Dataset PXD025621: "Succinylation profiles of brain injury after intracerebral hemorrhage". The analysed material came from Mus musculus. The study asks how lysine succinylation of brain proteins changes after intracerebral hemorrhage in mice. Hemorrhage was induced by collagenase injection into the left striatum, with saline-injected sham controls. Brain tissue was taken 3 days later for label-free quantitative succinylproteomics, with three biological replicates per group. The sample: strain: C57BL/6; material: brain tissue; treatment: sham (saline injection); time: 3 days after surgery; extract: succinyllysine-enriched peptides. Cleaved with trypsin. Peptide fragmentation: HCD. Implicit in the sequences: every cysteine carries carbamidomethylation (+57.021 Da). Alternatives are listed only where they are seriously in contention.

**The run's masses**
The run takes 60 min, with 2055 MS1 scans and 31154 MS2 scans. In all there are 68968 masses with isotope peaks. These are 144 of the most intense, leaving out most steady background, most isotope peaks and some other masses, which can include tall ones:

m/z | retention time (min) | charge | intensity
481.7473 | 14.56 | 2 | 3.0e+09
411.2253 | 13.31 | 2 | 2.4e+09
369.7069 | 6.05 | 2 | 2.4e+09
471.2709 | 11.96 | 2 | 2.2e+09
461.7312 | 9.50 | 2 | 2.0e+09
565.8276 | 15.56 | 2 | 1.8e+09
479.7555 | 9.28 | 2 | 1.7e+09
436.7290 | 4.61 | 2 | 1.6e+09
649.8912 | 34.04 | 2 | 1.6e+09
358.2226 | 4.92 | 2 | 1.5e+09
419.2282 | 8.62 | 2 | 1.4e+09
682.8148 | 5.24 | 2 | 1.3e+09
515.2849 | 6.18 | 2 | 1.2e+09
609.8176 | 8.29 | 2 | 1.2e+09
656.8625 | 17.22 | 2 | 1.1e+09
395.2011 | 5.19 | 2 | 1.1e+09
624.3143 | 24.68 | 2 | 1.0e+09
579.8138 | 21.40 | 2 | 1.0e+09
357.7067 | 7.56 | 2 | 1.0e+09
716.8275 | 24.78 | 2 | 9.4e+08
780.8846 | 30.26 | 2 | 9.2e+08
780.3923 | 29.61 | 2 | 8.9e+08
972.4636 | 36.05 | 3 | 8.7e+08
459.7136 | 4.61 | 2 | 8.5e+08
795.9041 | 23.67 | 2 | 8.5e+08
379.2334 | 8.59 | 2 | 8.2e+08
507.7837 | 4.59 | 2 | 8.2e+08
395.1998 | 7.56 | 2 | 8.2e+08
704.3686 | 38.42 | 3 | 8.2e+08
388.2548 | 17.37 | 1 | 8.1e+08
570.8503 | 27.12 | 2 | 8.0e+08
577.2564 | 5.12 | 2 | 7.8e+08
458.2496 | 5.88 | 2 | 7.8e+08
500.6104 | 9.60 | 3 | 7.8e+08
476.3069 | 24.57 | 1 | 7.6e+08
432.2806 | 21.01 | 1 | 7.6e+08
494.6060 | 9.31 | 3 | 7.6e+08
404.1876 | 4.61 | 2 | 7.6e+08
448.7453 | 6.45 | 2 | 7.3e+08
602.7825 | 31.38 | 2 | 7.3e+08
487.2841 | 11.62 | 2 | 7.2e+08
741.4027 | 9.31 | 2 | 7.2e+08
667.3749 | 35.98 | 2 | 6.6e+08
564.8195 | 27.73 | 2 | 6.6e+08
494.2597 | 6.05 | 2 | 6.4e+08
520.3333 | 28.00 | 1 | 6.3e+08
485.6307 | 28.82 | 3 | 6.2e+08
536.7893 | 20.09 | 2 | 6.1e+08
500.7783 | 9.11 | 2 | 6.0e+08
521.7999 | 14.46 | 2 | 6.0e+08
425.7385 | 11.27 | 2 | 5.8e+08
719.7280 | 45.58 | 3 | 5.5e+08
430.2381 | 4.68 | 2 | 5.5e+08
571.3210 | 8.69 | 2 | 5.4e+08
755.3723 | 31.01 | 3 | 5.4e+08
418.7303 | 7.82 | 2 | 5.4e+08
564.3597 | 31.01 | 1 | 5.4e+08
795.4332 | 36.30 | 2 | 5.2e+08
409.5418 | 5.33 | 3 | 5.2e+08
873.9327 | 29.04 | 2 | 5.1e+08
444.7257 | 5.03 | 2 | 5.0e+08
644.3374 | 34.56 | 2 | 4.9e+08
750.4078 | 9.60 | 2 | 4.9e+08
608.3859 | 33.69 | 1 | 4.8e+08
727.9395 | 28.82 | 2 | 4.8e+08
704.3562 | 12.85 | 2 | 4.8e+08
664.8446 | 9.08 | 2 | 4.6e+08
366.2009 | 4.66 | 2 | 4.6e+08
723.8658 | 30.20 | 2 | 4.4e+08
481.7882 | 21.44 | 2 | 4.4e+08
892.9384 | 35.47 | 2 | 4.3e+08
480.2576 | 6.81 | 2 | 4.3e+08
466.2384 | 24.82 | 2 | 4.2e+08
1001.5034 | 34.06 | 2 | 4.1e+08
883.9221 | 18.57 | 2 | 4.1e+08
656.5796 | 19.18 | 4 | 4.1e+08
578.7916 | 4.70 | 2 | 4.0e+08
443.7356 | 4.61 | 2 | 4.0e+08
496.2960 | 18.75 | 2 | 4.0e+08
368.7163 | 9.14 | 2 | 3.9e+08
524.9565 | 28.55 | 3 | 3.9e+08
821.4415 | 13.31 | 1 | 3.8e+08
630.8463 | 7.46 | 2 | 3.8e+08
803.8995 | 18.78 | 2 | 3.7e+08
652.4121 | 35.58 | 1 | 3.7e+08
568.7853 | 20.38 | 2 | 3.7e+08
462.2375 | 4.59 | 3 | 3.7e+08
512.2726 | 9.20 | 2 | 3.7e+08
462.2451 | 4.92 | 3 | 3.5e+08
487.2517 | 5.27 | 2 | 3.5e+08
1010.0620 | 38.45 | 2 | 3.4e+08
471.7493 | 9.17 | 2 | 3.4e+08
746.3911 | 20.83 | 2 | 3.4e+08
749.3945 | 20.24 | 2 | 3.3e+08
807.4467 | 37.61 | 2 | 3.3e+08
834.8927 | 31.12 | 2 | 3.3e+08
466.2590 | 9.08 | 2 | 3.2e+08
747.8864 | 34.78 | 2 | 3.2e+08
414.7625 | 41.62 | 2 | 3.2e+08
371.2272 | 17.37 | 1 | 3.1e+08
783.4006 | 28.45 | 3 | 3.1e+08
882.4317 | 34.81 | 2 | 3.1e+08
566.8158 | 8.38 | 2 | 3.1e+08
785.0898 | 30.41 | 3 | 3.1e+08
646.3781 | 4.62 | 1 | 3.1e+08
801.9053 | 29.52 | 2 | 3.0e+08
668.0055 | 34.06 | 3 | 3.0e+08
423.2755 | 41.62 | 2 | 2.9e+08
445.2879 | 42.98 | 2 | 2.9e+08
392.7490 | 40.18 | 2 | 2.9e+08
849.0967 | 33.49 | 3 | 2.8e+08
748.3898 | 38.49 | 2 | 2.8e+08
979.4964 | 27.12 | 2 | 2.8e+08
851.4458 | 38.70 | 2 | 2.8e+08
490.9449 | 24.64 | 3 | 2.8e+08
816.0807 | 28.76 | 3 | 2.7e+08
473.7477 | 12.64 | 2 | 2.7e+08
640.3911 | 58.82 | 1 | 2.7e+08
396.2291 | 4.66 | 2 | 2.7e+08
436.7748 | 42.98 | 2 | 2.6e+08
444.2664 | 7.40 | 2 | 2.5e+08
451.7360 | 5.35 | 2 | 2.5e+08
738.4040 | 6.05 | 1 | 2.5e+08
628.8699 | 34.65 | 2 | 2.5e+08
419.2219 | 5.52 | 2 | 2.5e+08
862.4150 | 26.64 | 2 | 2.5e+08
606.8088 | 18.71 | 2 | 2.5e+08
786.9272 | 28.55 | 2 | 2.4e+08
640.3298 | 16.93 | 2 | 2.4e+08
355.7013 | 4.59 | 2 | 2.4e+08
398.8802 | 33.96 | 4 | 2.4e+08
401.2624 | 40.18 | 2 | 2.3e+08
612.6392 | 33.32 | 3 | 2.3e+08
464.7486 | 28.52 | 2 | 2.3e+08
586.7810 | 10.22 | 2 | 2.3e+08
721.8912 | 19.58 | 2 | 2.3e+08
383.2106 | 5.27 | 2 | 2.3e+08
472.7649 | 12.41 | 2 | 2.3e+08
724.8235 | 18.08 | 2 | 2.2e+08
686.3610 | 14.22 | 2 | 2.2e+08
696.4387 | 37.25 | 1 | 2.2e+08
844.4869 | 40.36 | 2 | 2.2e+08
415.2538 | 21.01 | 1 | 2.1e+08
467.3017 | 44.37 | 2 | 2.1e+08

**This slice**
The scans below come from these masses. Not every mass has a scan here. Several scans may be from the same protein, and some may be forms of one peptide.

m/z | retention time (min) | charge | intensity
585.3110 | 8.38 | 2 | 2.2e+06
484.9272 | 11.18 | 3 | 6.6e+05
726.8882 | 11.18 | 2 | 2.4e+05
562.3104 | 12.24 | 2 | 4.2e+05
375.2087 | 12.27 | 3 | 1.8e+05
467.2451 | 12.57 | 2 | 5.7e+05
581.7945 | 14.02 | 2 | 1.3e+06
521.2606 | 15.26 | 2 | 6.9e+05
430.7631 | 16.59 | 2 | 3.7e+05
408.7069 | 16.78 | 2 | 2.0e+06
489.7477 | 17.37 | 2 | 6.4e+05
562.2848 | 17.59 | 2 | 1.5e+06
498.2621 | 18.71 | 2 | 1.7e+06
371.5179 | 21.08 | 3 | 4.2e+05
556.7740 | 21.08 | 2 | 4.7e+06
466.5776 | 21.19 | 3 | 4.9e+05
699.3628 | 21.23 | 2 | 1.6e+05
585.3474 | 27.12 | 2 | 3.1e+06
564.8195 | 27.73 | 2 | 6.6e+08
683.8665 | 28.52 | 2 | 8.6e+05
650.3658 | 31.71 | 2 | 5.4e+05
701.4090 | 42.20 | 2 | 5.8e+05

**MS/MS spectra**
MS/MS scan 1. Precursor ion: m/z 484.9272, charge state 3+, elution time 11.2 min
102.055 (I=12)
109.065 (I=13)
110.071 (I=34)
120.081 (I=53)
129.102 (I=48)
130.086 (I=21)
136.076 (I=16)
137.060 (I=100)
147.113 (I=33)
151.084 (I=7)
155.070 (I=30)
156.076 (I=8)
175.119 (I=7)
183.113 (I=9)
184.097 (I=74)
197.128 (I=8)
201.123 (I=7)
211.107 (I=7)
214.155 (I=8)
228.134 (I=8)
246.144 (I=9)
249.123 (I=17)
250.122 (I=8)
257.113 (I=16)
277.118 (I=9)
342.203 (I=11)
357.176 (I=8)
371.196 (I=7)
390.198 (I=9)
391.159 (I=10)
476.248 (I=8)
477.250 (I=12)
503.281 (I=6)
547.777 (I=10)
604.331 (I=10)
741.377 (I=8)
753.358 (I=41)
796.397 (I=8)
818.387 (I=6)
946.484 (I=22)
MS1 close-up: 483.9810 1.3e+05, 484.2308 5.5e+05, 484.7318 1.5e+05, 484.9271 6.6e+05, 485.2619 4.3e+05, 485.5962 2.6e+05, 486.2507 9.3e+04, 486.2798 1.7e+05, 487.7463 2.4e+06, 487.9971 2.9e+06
Labelled peaks:
129.102,y1-H2O
110.071,Imm-H
147.113,y1
130.086,y1-NH3
102.055,Imm-E
342.203,b2
604.331,y5
547.777,y9-NH3++
390.198,y3
741.377,y6
357.176,int. LNE
371.196,y6++
503.281,y4
Candidate sequences:
- LK[Succinyl]QIEHTLNEK [99%]
From: cAMP-dependent protein kinase catalytic subunit beta (Prkacb, P68181) (or a close relative)

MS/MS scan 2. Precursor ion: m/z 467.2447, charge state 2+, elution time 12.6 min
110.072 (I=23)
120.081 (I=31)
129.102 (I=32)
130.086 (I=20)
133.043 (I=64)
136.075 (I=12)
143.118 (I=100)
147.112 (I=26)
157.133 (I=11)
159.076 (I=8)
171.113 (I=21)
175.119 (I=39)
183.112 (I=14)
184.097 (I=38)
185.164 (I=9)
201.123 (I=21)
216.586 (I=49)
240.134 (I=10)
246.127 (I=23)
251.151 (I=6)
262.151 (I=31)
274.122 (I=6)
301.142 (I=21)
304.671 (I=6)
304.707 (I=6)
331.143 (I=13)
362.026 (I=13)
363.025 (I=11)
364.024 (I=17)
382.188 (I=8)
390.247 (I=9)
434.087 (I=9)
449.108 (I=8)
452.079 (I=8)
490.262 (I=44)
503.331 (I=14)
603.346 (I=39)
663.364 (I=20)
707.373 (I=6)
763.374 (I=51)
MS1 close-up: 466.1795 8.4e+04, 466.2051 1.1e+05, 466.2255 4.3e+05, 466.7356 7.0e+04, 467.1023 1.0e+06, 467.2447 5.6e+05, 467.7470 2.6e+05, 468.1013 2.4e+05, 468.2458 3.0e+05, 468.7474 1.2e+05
Labelled peaks:
143.118,a2
133.043,Imm-C(cam)
763.374,y5
490.262,y3
175.119,y1
603.346,y4
262.151,y2
171.113,b2
331.143,b3
382.188,y5++
Candidate sequences:
- GLCLK[Succinyl]SR [50%]
- GLCIK[Succinyl]SR [50%]
Mass alone cannot separate the I and L versions.
From: Serine/threonine-protein phosphatase PP1-alpha catalytic subunit (Ppp1ca, P62137) (or a close relative)

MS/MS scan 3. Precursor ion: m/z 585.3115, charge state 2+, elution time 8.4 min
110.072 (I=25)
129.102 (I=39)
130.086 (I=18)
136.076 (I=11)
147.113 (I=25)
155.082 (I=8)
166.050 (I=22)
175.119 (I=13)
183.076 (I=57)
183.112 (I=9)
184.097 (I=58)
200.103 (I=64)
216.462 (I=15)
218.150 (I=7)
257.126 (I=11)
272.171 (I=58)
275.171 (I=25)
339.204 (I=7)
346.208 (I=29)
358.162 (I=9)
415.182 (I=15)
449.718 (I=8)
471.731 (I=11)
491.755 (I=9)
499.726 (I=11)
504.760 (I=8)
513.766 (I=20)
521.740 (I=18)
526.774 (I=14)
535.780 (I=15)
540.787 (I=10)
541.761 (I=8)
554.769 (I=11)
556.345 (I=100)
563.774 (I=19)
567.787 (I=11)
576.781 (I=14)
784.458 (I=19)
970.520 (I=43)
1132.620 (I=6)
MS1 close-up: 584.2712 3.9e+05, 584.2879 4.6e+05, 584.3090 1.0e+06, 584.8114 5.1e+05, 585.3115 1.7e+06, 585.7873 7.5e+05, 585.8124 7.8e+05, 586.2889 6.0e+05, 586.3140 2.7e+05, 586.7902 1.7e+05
Labelled peaks:
556.345,y6
200.103,b2
183.076,b2-NH3
970.520,y9
129.102,y1-H2O
346.208,y4
275.171,y3
147.113,y1
784.458,y7
130.086,y1-NH3
415.182,int. GEK[Succinyl]
257.126,b3
540.787,y10-H2O++
358.162,int. EK[Succinyl]
339.204,int. PLAG
218.150,y2
Candidate sequences:
- AQGEK[Succinyl]PLAGAK [99%]
From: S-adenosylhomocysteine hydrolase-like protein 1 (Ahcyl1, Q80SW1) (or a close relative)

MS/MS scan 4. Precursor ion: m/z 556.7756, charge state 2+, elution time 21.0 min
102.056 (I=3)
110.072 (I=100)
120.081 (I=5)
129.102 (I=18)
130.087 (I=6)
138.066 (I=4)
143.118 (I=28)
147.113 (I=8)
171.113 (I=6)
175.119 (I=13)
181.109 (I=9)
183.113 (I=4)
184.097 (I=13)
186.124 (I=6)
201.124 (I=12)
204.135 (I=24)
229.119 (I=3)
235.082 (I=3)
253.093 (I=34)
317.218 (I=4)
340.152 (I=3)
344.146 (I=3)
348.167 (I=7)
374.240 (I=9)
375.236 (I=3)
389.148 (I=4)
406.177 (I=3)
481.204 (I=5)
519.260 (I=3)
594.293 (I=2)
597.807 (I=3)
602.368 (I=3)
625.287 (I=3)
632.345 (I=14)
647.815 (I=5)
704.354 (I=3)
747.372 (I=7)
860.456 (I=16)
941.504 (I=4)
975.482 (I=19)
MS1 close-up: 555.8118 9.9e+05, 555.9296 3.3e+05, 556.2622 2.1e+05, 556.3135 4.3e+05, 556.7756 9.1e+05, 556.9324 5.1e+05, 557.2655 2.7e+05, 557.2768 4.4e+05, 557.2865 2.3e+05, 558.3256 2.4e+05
Labelled peaks:
110.072,Imm-H
253.093,b2
975.482,y8
860.456,y7
632.345,y5
747.372,y6
348.167,b3-H2O
481.204,b4
235.082,b2-H2O
519.260,y4
406.177,y3
594.293,b5
Candidate sequences:
- HDLDLICRA [90%]
From: Serine/threonine-protein phosphatase PP1-alpha catalytic subunit (Ppp1ca, P62137) (or a close relative)

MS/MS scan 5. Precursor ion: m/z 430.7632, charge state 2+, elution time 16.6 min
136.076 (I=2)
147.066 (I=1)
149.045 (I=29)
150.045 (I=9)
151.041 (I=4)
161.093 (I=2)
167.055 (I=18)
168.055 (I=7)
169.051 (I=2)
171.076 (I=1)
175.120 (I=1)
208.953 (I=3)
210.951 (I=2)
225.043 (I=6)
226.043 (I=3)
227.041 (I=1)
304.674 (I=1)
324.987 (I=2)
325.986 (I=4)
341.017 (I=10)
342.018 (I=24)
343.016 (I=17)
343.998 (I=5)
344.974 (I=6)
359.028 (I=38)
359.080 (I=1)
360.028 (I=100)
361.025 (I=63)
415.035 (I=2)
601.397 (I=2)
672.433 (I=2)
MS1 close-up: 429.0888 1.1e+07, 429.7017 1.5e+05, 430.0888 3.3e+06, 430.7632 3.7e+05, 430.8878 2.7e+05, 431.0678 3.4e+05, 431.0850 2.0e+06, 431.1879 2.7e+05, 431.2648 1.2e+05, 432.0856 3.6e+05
Labelled peaks:
161.093,a2
672.433,y6
601.397,y5
175.120,y1
171.076,b2-H2O
Candidate sequences:
- TSASIILR [65%]
From: T-complex protein 1 subunit alpha (Tcp1, P11983), if the peptide is right

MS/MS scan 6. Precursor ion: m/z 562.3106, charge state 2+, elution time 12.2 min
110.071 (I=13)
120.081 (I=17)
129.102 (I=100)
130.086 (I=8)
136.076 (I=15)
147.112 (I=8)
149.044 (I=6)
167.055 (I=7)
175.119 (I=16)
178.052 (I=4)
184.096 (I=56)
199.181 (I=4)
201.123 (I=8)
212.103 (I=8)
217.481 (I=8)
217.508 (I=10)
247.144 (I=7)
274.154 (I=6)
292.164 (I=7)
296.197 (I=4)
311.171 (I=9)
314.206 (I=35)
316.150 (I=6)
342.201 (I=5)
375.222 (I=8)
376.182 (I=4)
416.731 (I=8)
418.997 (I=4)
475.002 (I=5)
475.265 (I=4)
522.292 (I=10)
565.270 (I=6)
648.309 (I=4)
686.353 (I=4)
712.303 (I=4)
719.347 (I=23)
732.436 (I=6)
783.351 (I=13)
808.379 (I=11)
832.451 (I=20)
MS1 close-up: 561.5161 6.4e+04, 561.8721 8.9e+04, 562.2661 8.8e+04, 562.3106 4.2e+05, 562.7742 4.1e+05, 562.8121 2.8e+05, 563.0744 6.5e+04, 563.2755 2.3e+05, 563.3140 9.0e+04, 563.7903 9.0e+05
Labelled peaks:
129.102,y1-H2O
832.451,y6
120.081,Imm-F
136.076,Imm-Y
522.292,y3
311.171,int. PNV
147.112,y1
416.731,y6++
130.086,y1-NH3
375.222,y2
292.164,b2
274.154,b2-H2O
686.353,int. PNVFK[Succinyl]
Candidate sequences:
- KYPNVFK[Succinyl]K [99%]
From: S-adenosylhomocysteine hydrolase-like protein 1 (Ahcyl1, Q80SW1)

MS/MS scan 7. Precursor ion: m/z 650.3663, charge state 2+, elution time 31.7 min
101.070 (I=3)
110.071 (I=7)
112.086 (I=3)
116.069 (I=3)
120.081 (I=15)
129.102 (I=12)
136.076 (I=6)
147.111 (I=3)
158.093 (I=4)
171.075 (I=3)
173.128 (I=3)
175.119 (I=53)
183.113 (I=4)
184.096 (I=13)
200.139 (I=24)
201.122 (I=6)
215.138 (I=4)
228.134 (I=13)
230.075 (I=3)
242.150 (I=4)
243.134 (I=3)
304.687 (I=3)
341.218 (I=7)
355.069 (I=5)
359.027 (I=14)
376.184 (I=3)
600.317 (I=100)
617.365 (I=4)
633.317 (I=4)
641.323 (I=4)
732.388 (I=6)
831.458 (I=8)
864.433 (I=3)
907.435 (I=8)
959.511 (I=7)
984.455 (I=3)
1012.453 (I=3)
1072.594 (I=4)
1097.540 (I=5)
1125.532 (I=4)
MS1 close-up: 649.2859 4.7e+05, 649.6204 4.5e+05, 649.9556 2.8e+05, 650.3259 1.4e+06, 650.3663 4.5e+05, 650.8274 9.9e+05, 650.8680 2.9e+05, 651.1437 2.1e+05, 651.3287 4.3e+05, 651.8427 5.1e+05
Labelled peaks:
175.119,y1
200.139,a2
228.134,b2
831.458,y6
959.511,y7
341.218,b3
732.388,y5
617.365,y4
1072.594,y8
158.093,y1-NH3
101.070,Imm-Q
112.086,Imm-R-NH3
Candidate sequences:
- NLLQVDLTK[Succinyl]R [99%]
From: cAMP-dependent protein kinase catalytic subunit beta (Prkacb, P68181) (or a close relative)

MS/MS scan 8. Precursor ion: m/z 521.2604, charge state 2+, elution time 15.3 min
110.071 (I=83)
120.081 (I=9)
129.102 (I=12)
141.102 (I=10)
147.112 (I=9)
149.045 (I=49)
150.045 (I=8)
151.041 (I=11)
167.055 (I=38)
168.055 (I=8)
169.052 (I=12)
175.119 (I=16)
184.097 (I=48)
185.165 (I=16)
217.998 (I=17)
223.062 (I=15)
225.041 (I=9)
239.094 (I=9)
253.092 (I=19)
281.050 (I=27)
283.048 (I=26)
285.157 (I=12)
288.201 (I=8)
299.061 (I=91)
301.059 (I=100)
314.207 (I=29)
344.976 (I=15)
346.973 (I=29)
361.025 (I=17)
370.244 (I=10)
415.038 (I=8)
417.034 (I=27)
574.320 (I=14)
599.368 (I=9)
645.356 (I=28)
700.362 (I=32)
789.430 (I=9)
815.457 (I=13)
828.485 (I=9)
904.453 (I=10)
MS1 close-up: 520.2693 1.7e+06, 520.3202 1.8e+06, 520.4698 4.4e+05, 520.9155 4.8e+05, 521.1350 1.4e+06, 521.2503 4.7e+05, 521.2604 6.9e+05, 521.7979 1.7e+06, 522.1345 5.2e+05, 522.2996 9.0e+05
Against scan 4, this peptide measures about 71.03 Da lighter. The peaks in common include scan 4's b2. Moved by the same mass: that scan's y7 to 789.430 (y6 here), y8 to 904.453 (y7 here).
Labelled peaks:
110.071,Imm-H
253.092,b2
175.119,y1
904.453,y7
789.430,y6
Candidate sequences:
- HDLDLICR [90%]
From: Serine/threonine-protein phosphatase PP1-alpha catalytic subunit (Ppp1ca, P62137) (or a close relative)

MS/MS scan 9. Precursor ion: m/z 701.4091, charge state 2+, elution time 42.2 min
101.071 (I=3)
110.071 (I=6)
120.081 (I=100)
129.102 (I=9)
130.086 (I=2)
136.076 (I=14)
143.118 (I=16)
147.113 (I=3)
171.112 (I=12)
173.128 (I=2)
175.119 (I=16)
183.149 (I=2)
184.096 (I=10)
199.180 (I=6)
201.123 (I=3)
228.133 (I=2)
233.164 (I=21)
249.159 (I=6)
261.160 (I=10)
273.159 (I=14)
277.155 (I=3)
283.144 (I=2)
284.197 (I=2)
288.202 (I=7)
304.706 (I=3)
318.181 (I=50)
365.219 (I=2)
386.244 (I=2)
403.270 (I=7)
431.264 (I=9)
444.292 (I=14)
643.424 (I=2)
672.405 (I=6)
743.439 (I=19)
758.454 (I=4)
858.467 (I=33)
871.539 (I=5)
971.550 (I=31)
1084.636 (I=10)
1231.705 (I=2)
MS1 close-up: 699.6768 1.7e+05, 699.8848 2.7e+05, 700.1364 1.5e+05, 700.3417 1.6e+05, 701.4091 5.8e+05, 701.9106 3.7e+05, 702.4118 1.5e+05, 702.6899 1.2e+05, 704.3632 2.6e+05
Labelled peaks:
120.081,Imm-F
318.181,b3
858.467,y7
971.550,y8
233.164,int. LF-CO
743.439,y6
143.118,a2
175.119,y1
444.292,y4
171.112,b2
1084.636,y9
261.160,int. LF
431.264,b4
403.270,a4
288.202,y2
672.405,y5
1231.705,y10
Candidate sequences:
- GLFIIDAK[Succinyl]GVLR [99%]
From: Peroxiredoxin-2 (Prdx2, Q61171)

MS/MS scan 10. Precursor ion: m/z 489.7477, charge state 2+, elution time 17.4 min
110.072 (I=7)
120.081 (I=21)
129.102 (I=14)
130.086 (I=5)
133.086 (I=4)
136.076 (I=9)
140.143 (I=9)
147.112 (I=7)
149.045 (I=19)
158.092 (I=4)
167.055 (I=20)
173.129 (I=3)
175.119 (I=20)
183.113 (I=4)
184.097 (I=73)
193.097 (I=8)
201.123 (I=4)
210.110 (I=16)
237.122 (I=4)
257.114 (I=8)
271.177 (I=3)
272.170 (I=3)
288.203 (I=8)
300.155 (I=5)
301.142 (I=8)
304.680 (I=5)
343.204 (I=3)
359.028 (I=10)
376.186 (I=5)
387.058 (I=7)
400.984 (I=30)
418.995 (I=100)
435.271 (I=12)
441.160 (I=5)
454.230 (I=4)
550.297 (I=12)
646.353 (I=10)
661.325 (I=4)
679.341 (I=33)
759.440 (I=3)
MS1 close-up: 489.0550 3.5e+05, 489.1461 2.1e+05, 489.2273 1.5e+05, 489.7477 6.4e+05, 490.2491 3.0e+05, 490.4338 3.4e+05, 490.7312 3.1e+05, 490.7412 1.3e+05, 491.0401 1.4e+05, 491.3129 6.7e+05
Labelled peaks:
679.341,y5
120.081,Imm-F
175.119,y1
435.271,y3
550.297,y4
288.203,y2
376.186,int. DFL
300.155,b2
661.325,y5-H2O
158.092,y1-NH3
454.230,y6++
271.177,y2-NH3
Candidate sequences:
- AK[Succinyl]EDFLR [99%]
From: cAMP-dependent protein kinase catalytic subunit beta (Prkacb, P68181)

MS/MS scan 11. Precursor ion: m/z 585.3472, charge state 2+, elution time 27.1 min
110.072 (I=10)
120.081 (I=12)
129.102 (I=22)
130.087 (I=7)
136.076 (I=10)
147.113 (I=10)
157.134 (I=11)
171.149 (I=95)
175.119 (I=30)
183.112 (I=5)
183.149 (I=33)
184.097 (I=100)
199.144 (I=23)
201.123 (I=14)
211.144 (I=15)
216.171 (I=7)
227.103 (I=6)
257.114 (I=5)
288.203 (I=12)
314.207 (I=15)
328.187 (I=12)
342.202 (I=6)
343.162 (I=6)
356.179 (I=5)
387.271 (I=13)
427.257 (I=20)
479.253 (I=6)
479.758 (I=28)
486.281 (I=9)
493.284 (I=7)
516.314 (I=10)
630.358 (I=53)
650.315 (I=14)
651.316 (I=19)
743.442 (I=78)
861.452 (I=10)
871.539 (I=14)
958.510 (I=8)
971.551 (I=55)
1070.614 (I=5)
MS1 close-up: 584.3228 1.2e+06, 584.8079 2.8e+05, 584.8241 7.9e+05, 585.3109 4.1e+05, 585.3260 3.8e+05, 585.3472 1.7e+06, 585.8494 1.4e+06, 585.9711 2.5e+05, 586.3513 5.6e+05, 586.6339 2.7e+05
Labelled peaks:
171.149,a2
743.442,y6
971.551,y7
630.358,y5
175.119,y1
199.144,b2
427.257,b3
314.207,int. K[Succinyl]L-CO
387.271,y3
288.203,y2
328.187,int. VK[Succinyl]
516.314,y4
486.281,y7++
342.202,int. K[Succinyl]L
343.162,int. NEV
1070.614,y8
Candidate sequences:
- VVK[Succinyl]LNEVIR [99%]
From: S-adenosylhomocysteine hydrolase-like protein 1 (Ahcyl1, Q80SW1)

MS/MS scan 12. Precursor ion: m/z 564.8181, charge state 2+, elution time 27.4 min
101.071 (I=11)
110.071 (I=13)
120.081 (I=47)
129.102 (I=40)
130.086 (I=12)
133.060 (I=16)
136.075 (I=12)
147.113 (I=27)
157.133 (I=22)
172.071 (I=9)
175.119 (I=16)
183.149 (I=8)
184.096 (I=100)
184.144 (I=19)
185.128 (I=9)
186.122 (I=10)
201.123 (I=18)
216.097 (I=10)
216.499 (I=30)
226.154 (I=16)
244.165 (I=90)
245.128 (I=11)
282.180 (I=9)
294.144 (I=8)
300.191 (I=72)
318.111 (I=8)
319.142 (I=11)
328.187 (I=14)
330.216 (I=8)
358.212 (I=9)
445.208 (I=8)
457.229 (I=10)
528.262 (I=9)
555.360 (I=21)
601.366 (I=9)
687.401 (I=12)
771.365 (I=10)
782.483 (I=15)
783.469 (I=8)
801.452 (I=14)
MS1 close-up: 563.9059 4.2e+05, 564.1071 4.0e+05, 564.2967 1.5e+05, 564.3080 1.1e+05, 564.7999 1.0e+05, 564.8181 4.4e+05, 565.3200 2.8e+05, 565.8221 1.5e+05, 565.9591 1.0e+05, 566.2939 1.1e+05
Labelled peaks:
244.165,y2
300.191,a2
120.081,Imm-F
129.102,y1-H2O
147.113,y1
201.123,a1
226.154,y2-H2O
801.452,y7
328.187,b2
130.086,y1-NH3
245.128,int. PF
457.229,b3
528.262,b4
358.212,int. PFI
601.366,y5
445.208,int. EAPF
Candidate sequences:
- K[Succinyl]VEAPFIPK [99%]
From: cAMP-dependent protein kinase catalytic subunit beta (Prkacb, P68181) (or a close relative)

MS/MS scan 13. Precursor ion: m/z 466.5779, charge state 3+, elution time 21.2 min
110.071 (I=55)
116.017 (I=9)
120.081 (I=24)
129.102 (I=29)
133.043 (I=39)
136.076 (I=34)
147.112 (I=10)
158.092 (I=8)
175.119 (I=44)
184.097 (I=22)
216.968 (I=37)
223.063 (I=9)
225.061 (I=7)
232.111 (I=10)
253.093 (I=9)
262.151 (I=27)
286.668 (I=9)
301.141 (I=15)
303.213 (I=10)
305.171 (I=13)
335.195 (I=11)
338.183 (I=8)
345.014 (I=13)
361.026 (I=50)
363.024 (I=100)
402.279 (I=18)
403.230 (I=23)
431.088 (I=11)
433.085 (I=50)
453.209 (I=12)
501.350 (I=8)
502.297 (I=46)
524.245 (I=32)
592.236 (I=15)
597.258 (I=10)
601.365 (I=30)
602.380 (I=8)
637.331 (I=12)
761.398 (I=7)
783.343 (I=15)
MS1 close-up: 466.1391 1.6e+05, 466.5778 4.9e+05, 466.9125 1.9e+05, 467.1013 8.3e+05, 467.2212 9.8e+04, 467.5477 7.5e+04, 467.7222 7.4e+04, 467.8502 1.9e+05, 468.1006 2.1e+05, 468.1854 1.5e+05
Labelled peaks:
110.071,Imm-H
502.297,y3
175.119,y1
133.043,Imm-C(cam)
524.245,b5
601.365,y4
403.230,y2
637.331,b6
453.209,b4
338.183,b3
158.092,y1-NH3
761.398,y5
Candidate sequences:
- SLHDALCVVK[Succinyl]R [99%]
From: T-complex protein 1 subunit alpha (Tcp1, P11983)

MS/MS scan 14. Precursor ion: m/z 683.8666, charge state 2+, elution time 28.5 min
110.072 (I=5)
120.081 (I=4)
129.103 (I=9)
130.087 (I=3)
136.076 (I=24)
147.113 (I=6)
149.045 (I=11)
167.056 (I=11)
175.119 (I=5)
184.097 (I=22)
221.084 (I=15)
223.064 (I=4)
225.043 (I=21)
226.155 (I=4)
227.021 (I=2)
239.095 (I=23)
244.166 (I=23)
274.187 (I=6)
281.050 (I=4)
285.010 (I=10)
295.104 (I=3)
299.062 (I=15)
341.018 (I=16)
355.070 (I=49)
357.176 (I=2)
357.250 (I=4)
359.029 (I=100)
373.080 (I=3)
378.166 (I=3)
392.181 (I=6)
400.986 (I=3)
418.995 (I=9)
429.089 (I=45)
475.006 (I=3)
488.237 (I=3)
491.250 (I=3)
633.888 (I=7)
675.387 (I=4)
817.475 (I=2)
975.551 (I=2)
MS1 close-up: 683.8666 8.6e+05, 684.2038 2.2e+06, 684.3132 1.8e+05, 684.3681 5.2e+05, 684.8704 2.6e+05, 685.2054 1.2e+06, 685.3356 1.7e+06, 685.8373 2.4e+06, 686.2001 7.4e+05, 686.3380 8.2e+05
Labelled peaks:
136.076,Imm-Y
244.166,y2
129.103,y1-H2O
147.113,y1
392.181,b2
226.155,y2-H2O
357.250,y3
130.087,y1-NH3
975.551,y8
Candidate sequences:
- YK[Succinyl]QDVYLLPK [90%]
From: S-adenosylhomocysteine hydrolase-like protein 1 (Ahcyl1, Q80SW1) (or a close relative)

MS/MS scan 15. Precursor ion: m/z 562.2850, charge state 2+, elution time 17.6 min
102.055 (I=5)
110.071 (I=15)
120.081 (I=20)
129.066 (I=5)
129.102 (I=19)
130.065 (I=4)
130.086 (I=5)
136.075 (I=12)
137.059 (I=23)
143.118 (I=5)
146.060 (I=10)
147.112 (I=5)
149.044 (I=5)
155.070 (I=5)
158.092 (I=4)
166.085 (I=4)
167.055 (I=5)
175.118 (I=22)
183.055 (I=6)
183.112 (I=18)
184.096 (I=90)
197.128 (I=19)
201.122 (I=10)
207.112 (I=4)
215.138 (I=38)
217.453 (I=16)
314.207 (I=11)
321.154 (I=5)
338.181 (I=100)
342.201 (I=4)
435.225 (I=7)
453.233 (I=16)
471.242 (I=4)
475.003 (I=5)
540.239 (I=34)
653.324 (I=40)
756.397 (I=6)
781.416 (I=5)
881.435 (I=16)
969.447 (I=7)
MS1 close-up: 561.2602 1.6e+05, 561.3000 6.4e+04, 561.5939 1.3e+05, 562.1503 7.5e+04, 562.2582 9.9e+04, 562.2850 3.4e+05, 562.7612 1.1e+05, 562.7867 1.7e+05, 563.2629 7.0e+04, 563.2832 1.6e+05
Labelled peaks:
338.181,y2
653.324,y5
215.138,a2
540.239,y4
175.118,y1
183.112,int. LS-H2O
453.233,b3-H2O
881.435,y6
136.075,Imm-Y
314.207,int. IK[Succinyl]-CO
201.122,int. LS
102.055,a1
321.154,y2-NH3
471.242,b3
342.201,int. IK[Succinyl]
158.092,y1-NH3
Candidate sequences:
- EIK[Succinyl]LSDYR [99%]
From: Peroxiredoxin-2 (Prdx2, Q61171)

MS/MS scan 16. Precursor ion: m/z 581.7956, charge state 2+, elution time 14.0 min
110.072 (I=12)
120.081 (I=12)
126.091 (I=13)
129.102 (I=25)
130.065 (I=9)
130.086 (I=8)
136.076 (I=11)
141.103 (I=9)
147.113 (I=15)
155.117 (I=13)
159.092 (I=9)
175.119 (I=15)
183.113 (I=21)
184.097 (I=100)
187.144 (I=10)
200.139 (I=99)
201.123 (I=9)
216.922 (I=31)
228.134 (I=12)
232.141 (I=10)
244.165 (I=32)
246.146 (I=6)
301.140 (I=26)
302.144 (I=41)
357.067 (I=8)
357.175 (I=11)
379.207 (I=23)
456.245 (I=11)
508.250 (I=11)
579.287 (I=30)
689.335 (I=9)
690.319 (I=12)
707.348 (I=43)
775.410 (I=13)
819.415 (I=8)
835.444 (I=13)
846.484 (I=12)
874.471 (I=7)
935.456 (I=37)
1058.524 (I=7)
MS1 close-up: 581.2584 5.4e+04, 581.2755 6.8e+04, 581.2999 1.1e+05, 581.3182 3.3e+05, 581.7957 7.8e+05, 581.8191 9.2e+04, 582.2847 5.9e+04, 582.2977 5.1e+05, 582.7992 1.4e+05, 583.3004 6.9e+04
Labelled peaks:
200.139,a2
707.348,y6
935.456,y7
579.287,y5
379.207,y3
175.119,y1
690.319,y6-NH3
120.081,Imm-F
228.134,b2
508.250,y4
357.175,int. K[Succinyl]Q
456.245,b3
232.141,y2
689.335,y6-H2O
Candidate sequences:
- NIK[Succinyl]QAEFGR [99%]
From: S-adenosylhomocysteine hydrolase-like protein 1 (Ahcyl1, Q80SW1) (or a close relative)

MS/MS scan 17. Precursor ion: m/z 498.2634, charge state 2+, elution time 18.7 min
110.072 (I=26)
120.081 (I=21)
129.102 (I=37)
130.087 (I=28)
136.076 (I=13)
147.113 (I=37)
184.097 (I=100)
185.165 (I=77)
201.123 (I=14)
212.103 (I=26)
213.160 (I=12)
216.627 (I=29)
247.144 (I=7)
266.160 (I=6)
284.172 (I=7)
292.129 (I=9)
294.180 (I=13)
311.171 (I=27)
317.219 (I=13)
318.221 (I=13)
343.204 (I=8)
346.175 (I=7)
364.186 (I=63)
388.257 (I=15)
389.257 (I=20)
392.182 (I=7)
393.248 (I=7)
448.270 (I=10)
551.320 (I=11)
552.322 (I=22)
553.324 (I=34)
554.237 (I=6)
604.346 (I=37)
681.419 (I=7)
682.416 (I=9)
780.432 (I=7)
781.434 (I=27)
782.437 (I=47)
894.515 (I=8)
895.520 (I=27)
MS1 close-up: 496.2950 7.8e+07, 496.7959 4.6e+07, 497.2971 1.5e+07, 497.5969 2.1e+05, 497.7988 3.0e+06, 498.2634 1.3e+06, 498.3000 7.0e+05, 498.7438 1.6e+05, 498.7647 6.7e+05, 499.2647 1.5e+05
Labelled peaks:
364.186,a2
604.346,y5
129.102,y1-H2O
147.113,y1
130.087,y1-NH3
311.171,int. PNV
120.081,Imm-F
201.123,a1
294.180,y2
136.076,Imm-Y
393.248,y3
392.182,b2
Candidate sequences:
- K[Succinyl]YPNVFK [98%]
From: S-adenosylhomocysteine hydrolase-like protein 1 (Ahcyl1, Q80SW1)

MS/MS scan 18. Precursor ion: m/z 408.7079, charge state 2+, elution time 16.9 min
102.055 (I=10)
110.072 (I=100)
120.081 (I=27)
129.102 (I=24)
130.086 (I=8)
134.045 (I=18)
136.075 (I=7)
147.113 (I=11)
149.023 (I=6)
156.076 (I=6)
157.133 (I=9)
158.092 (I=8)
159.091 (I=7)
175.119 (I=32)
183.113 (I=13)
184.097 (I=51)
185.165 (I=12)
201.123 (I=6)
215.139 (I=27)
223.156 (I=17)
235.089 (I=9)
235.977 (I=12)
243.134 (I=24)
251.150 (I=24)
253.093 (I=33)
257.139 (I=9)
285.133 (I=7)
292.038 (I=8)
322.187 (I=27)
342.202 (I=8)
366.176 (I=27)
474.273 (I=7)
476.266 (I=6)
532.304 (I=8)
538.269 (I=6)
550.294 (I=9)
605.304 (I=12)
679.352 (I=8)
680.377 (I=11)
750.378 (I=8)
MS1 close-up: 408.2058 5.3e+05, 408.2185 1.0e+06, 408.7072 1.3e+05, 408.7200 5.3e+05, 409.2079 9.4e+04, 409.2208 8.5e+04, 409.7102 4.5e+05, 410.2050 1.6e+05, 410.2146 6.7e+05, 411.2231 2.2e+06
Labelled peaks: none
Candidate sequences: no reliable match

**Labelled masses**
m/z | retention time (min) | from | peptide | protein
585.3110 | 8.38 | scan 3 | AQGEK[Succinyl]PLAGAK | Ahcyl1 (or a close relative)
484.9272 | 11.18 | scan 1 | LK[Succinyl]QIEHTLNEK | Prkacb (or a close relative)
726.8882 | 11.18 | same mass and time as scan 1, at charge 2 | LK[Succinyl]QIEHTLNEK | Prkacb (or a close relative)
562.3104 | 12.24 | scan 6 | KYPNVFK[Succinyl]K | Ahcyl1
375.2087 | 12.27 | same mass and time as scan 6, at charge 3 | KYPNVFK[Succinyl]K | Ahcyl1
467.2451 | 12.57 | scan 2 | GLCLK[Succinyl]SR (I or L uncertain) | Ppp1ca (or a close relative)
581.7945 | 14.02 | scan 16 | NIK[Succinyl]QAEFGR | Ahcyl1 (or a close relative)
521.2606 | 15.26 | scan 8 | HDLDLICR | Ppp1ca (or a close relative)
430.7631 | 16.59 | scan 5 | TSASIILR (uncertain) | Tcp1, if the peptide is right
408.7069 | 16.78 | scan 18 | unassigned | -
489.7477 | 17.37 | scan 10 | AK[Succinyl]EDFLR | Prkacb
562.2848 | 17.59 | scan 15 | EIK[Succinyl]LSDYR | Prdx2
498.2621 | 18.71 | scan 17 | K[Succinyl]YPNVFK | Ahcyl1
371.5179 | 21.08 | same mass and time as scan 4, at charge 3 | HDLDLICRA | Ppp1ca (or a close relative)
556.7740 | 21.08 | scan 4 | HDLDLICRA | Ppp1ca (or a close relative)
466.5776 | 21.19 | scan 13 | SLHDALCVVK[Succinyl]R | Tcp1
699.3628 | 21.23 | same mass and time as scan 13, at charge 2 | SLHDALCVVK[Succinyl]R | Tcp1
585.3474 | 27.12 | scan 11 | VVK[Succinyl]LNEVIR | Ahcyl1
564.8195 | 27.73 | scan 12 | K[Succinyl]VEAPFIPK | Prkacb (or a close relative)
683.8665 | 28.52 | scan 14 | YK[Succinyl]QDVYLLPK | Ahcyl1 (or a close relative)
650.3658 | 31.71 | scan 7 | NLLQVDLTK[Succinyl]R | Prkacb (or a close relative)
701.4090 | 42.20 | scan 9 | GLFIIDAK[Succinyl]GVLR | Prdx2

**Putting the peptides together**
- Scans 1, 7, 10 and 12: 4 peptides of cAMP-dependent protein kinase catalytic subunit beta (Prkacb, P68181). These scans cover residues 23-29, 83-93, 272-281 and 310-318 of its 351 residues. 3 of the peptides could also come from a close relative.
- Scans 2, 4 and 8: 3 peptides of Serine/threonine-protein phosphatase PP1-alpha catalytic subunit (Ppp1ca, P62137). These scans cover residues 37-43 and 239-247 of its 330 residues. Each could also come from a close relative.
- Scans 3, 6, 11, 14, 16 and 17: 6 peptides of S-adenosylhomocysteine hydrolase-like protein 1 (Ahcyl1, Q80SW1). These scans cover residues 109-117, 137-147, 240-247, 357-365 and 477-486 of its 530 residues. 3 of the peptides could also come from a close relative.
- Scans 9 and 15: 2 peptides of Peroxiredoxin-2 (Prdx2, Q61171). These scans cover residues 27-34 and 128-139 of its 198 residues.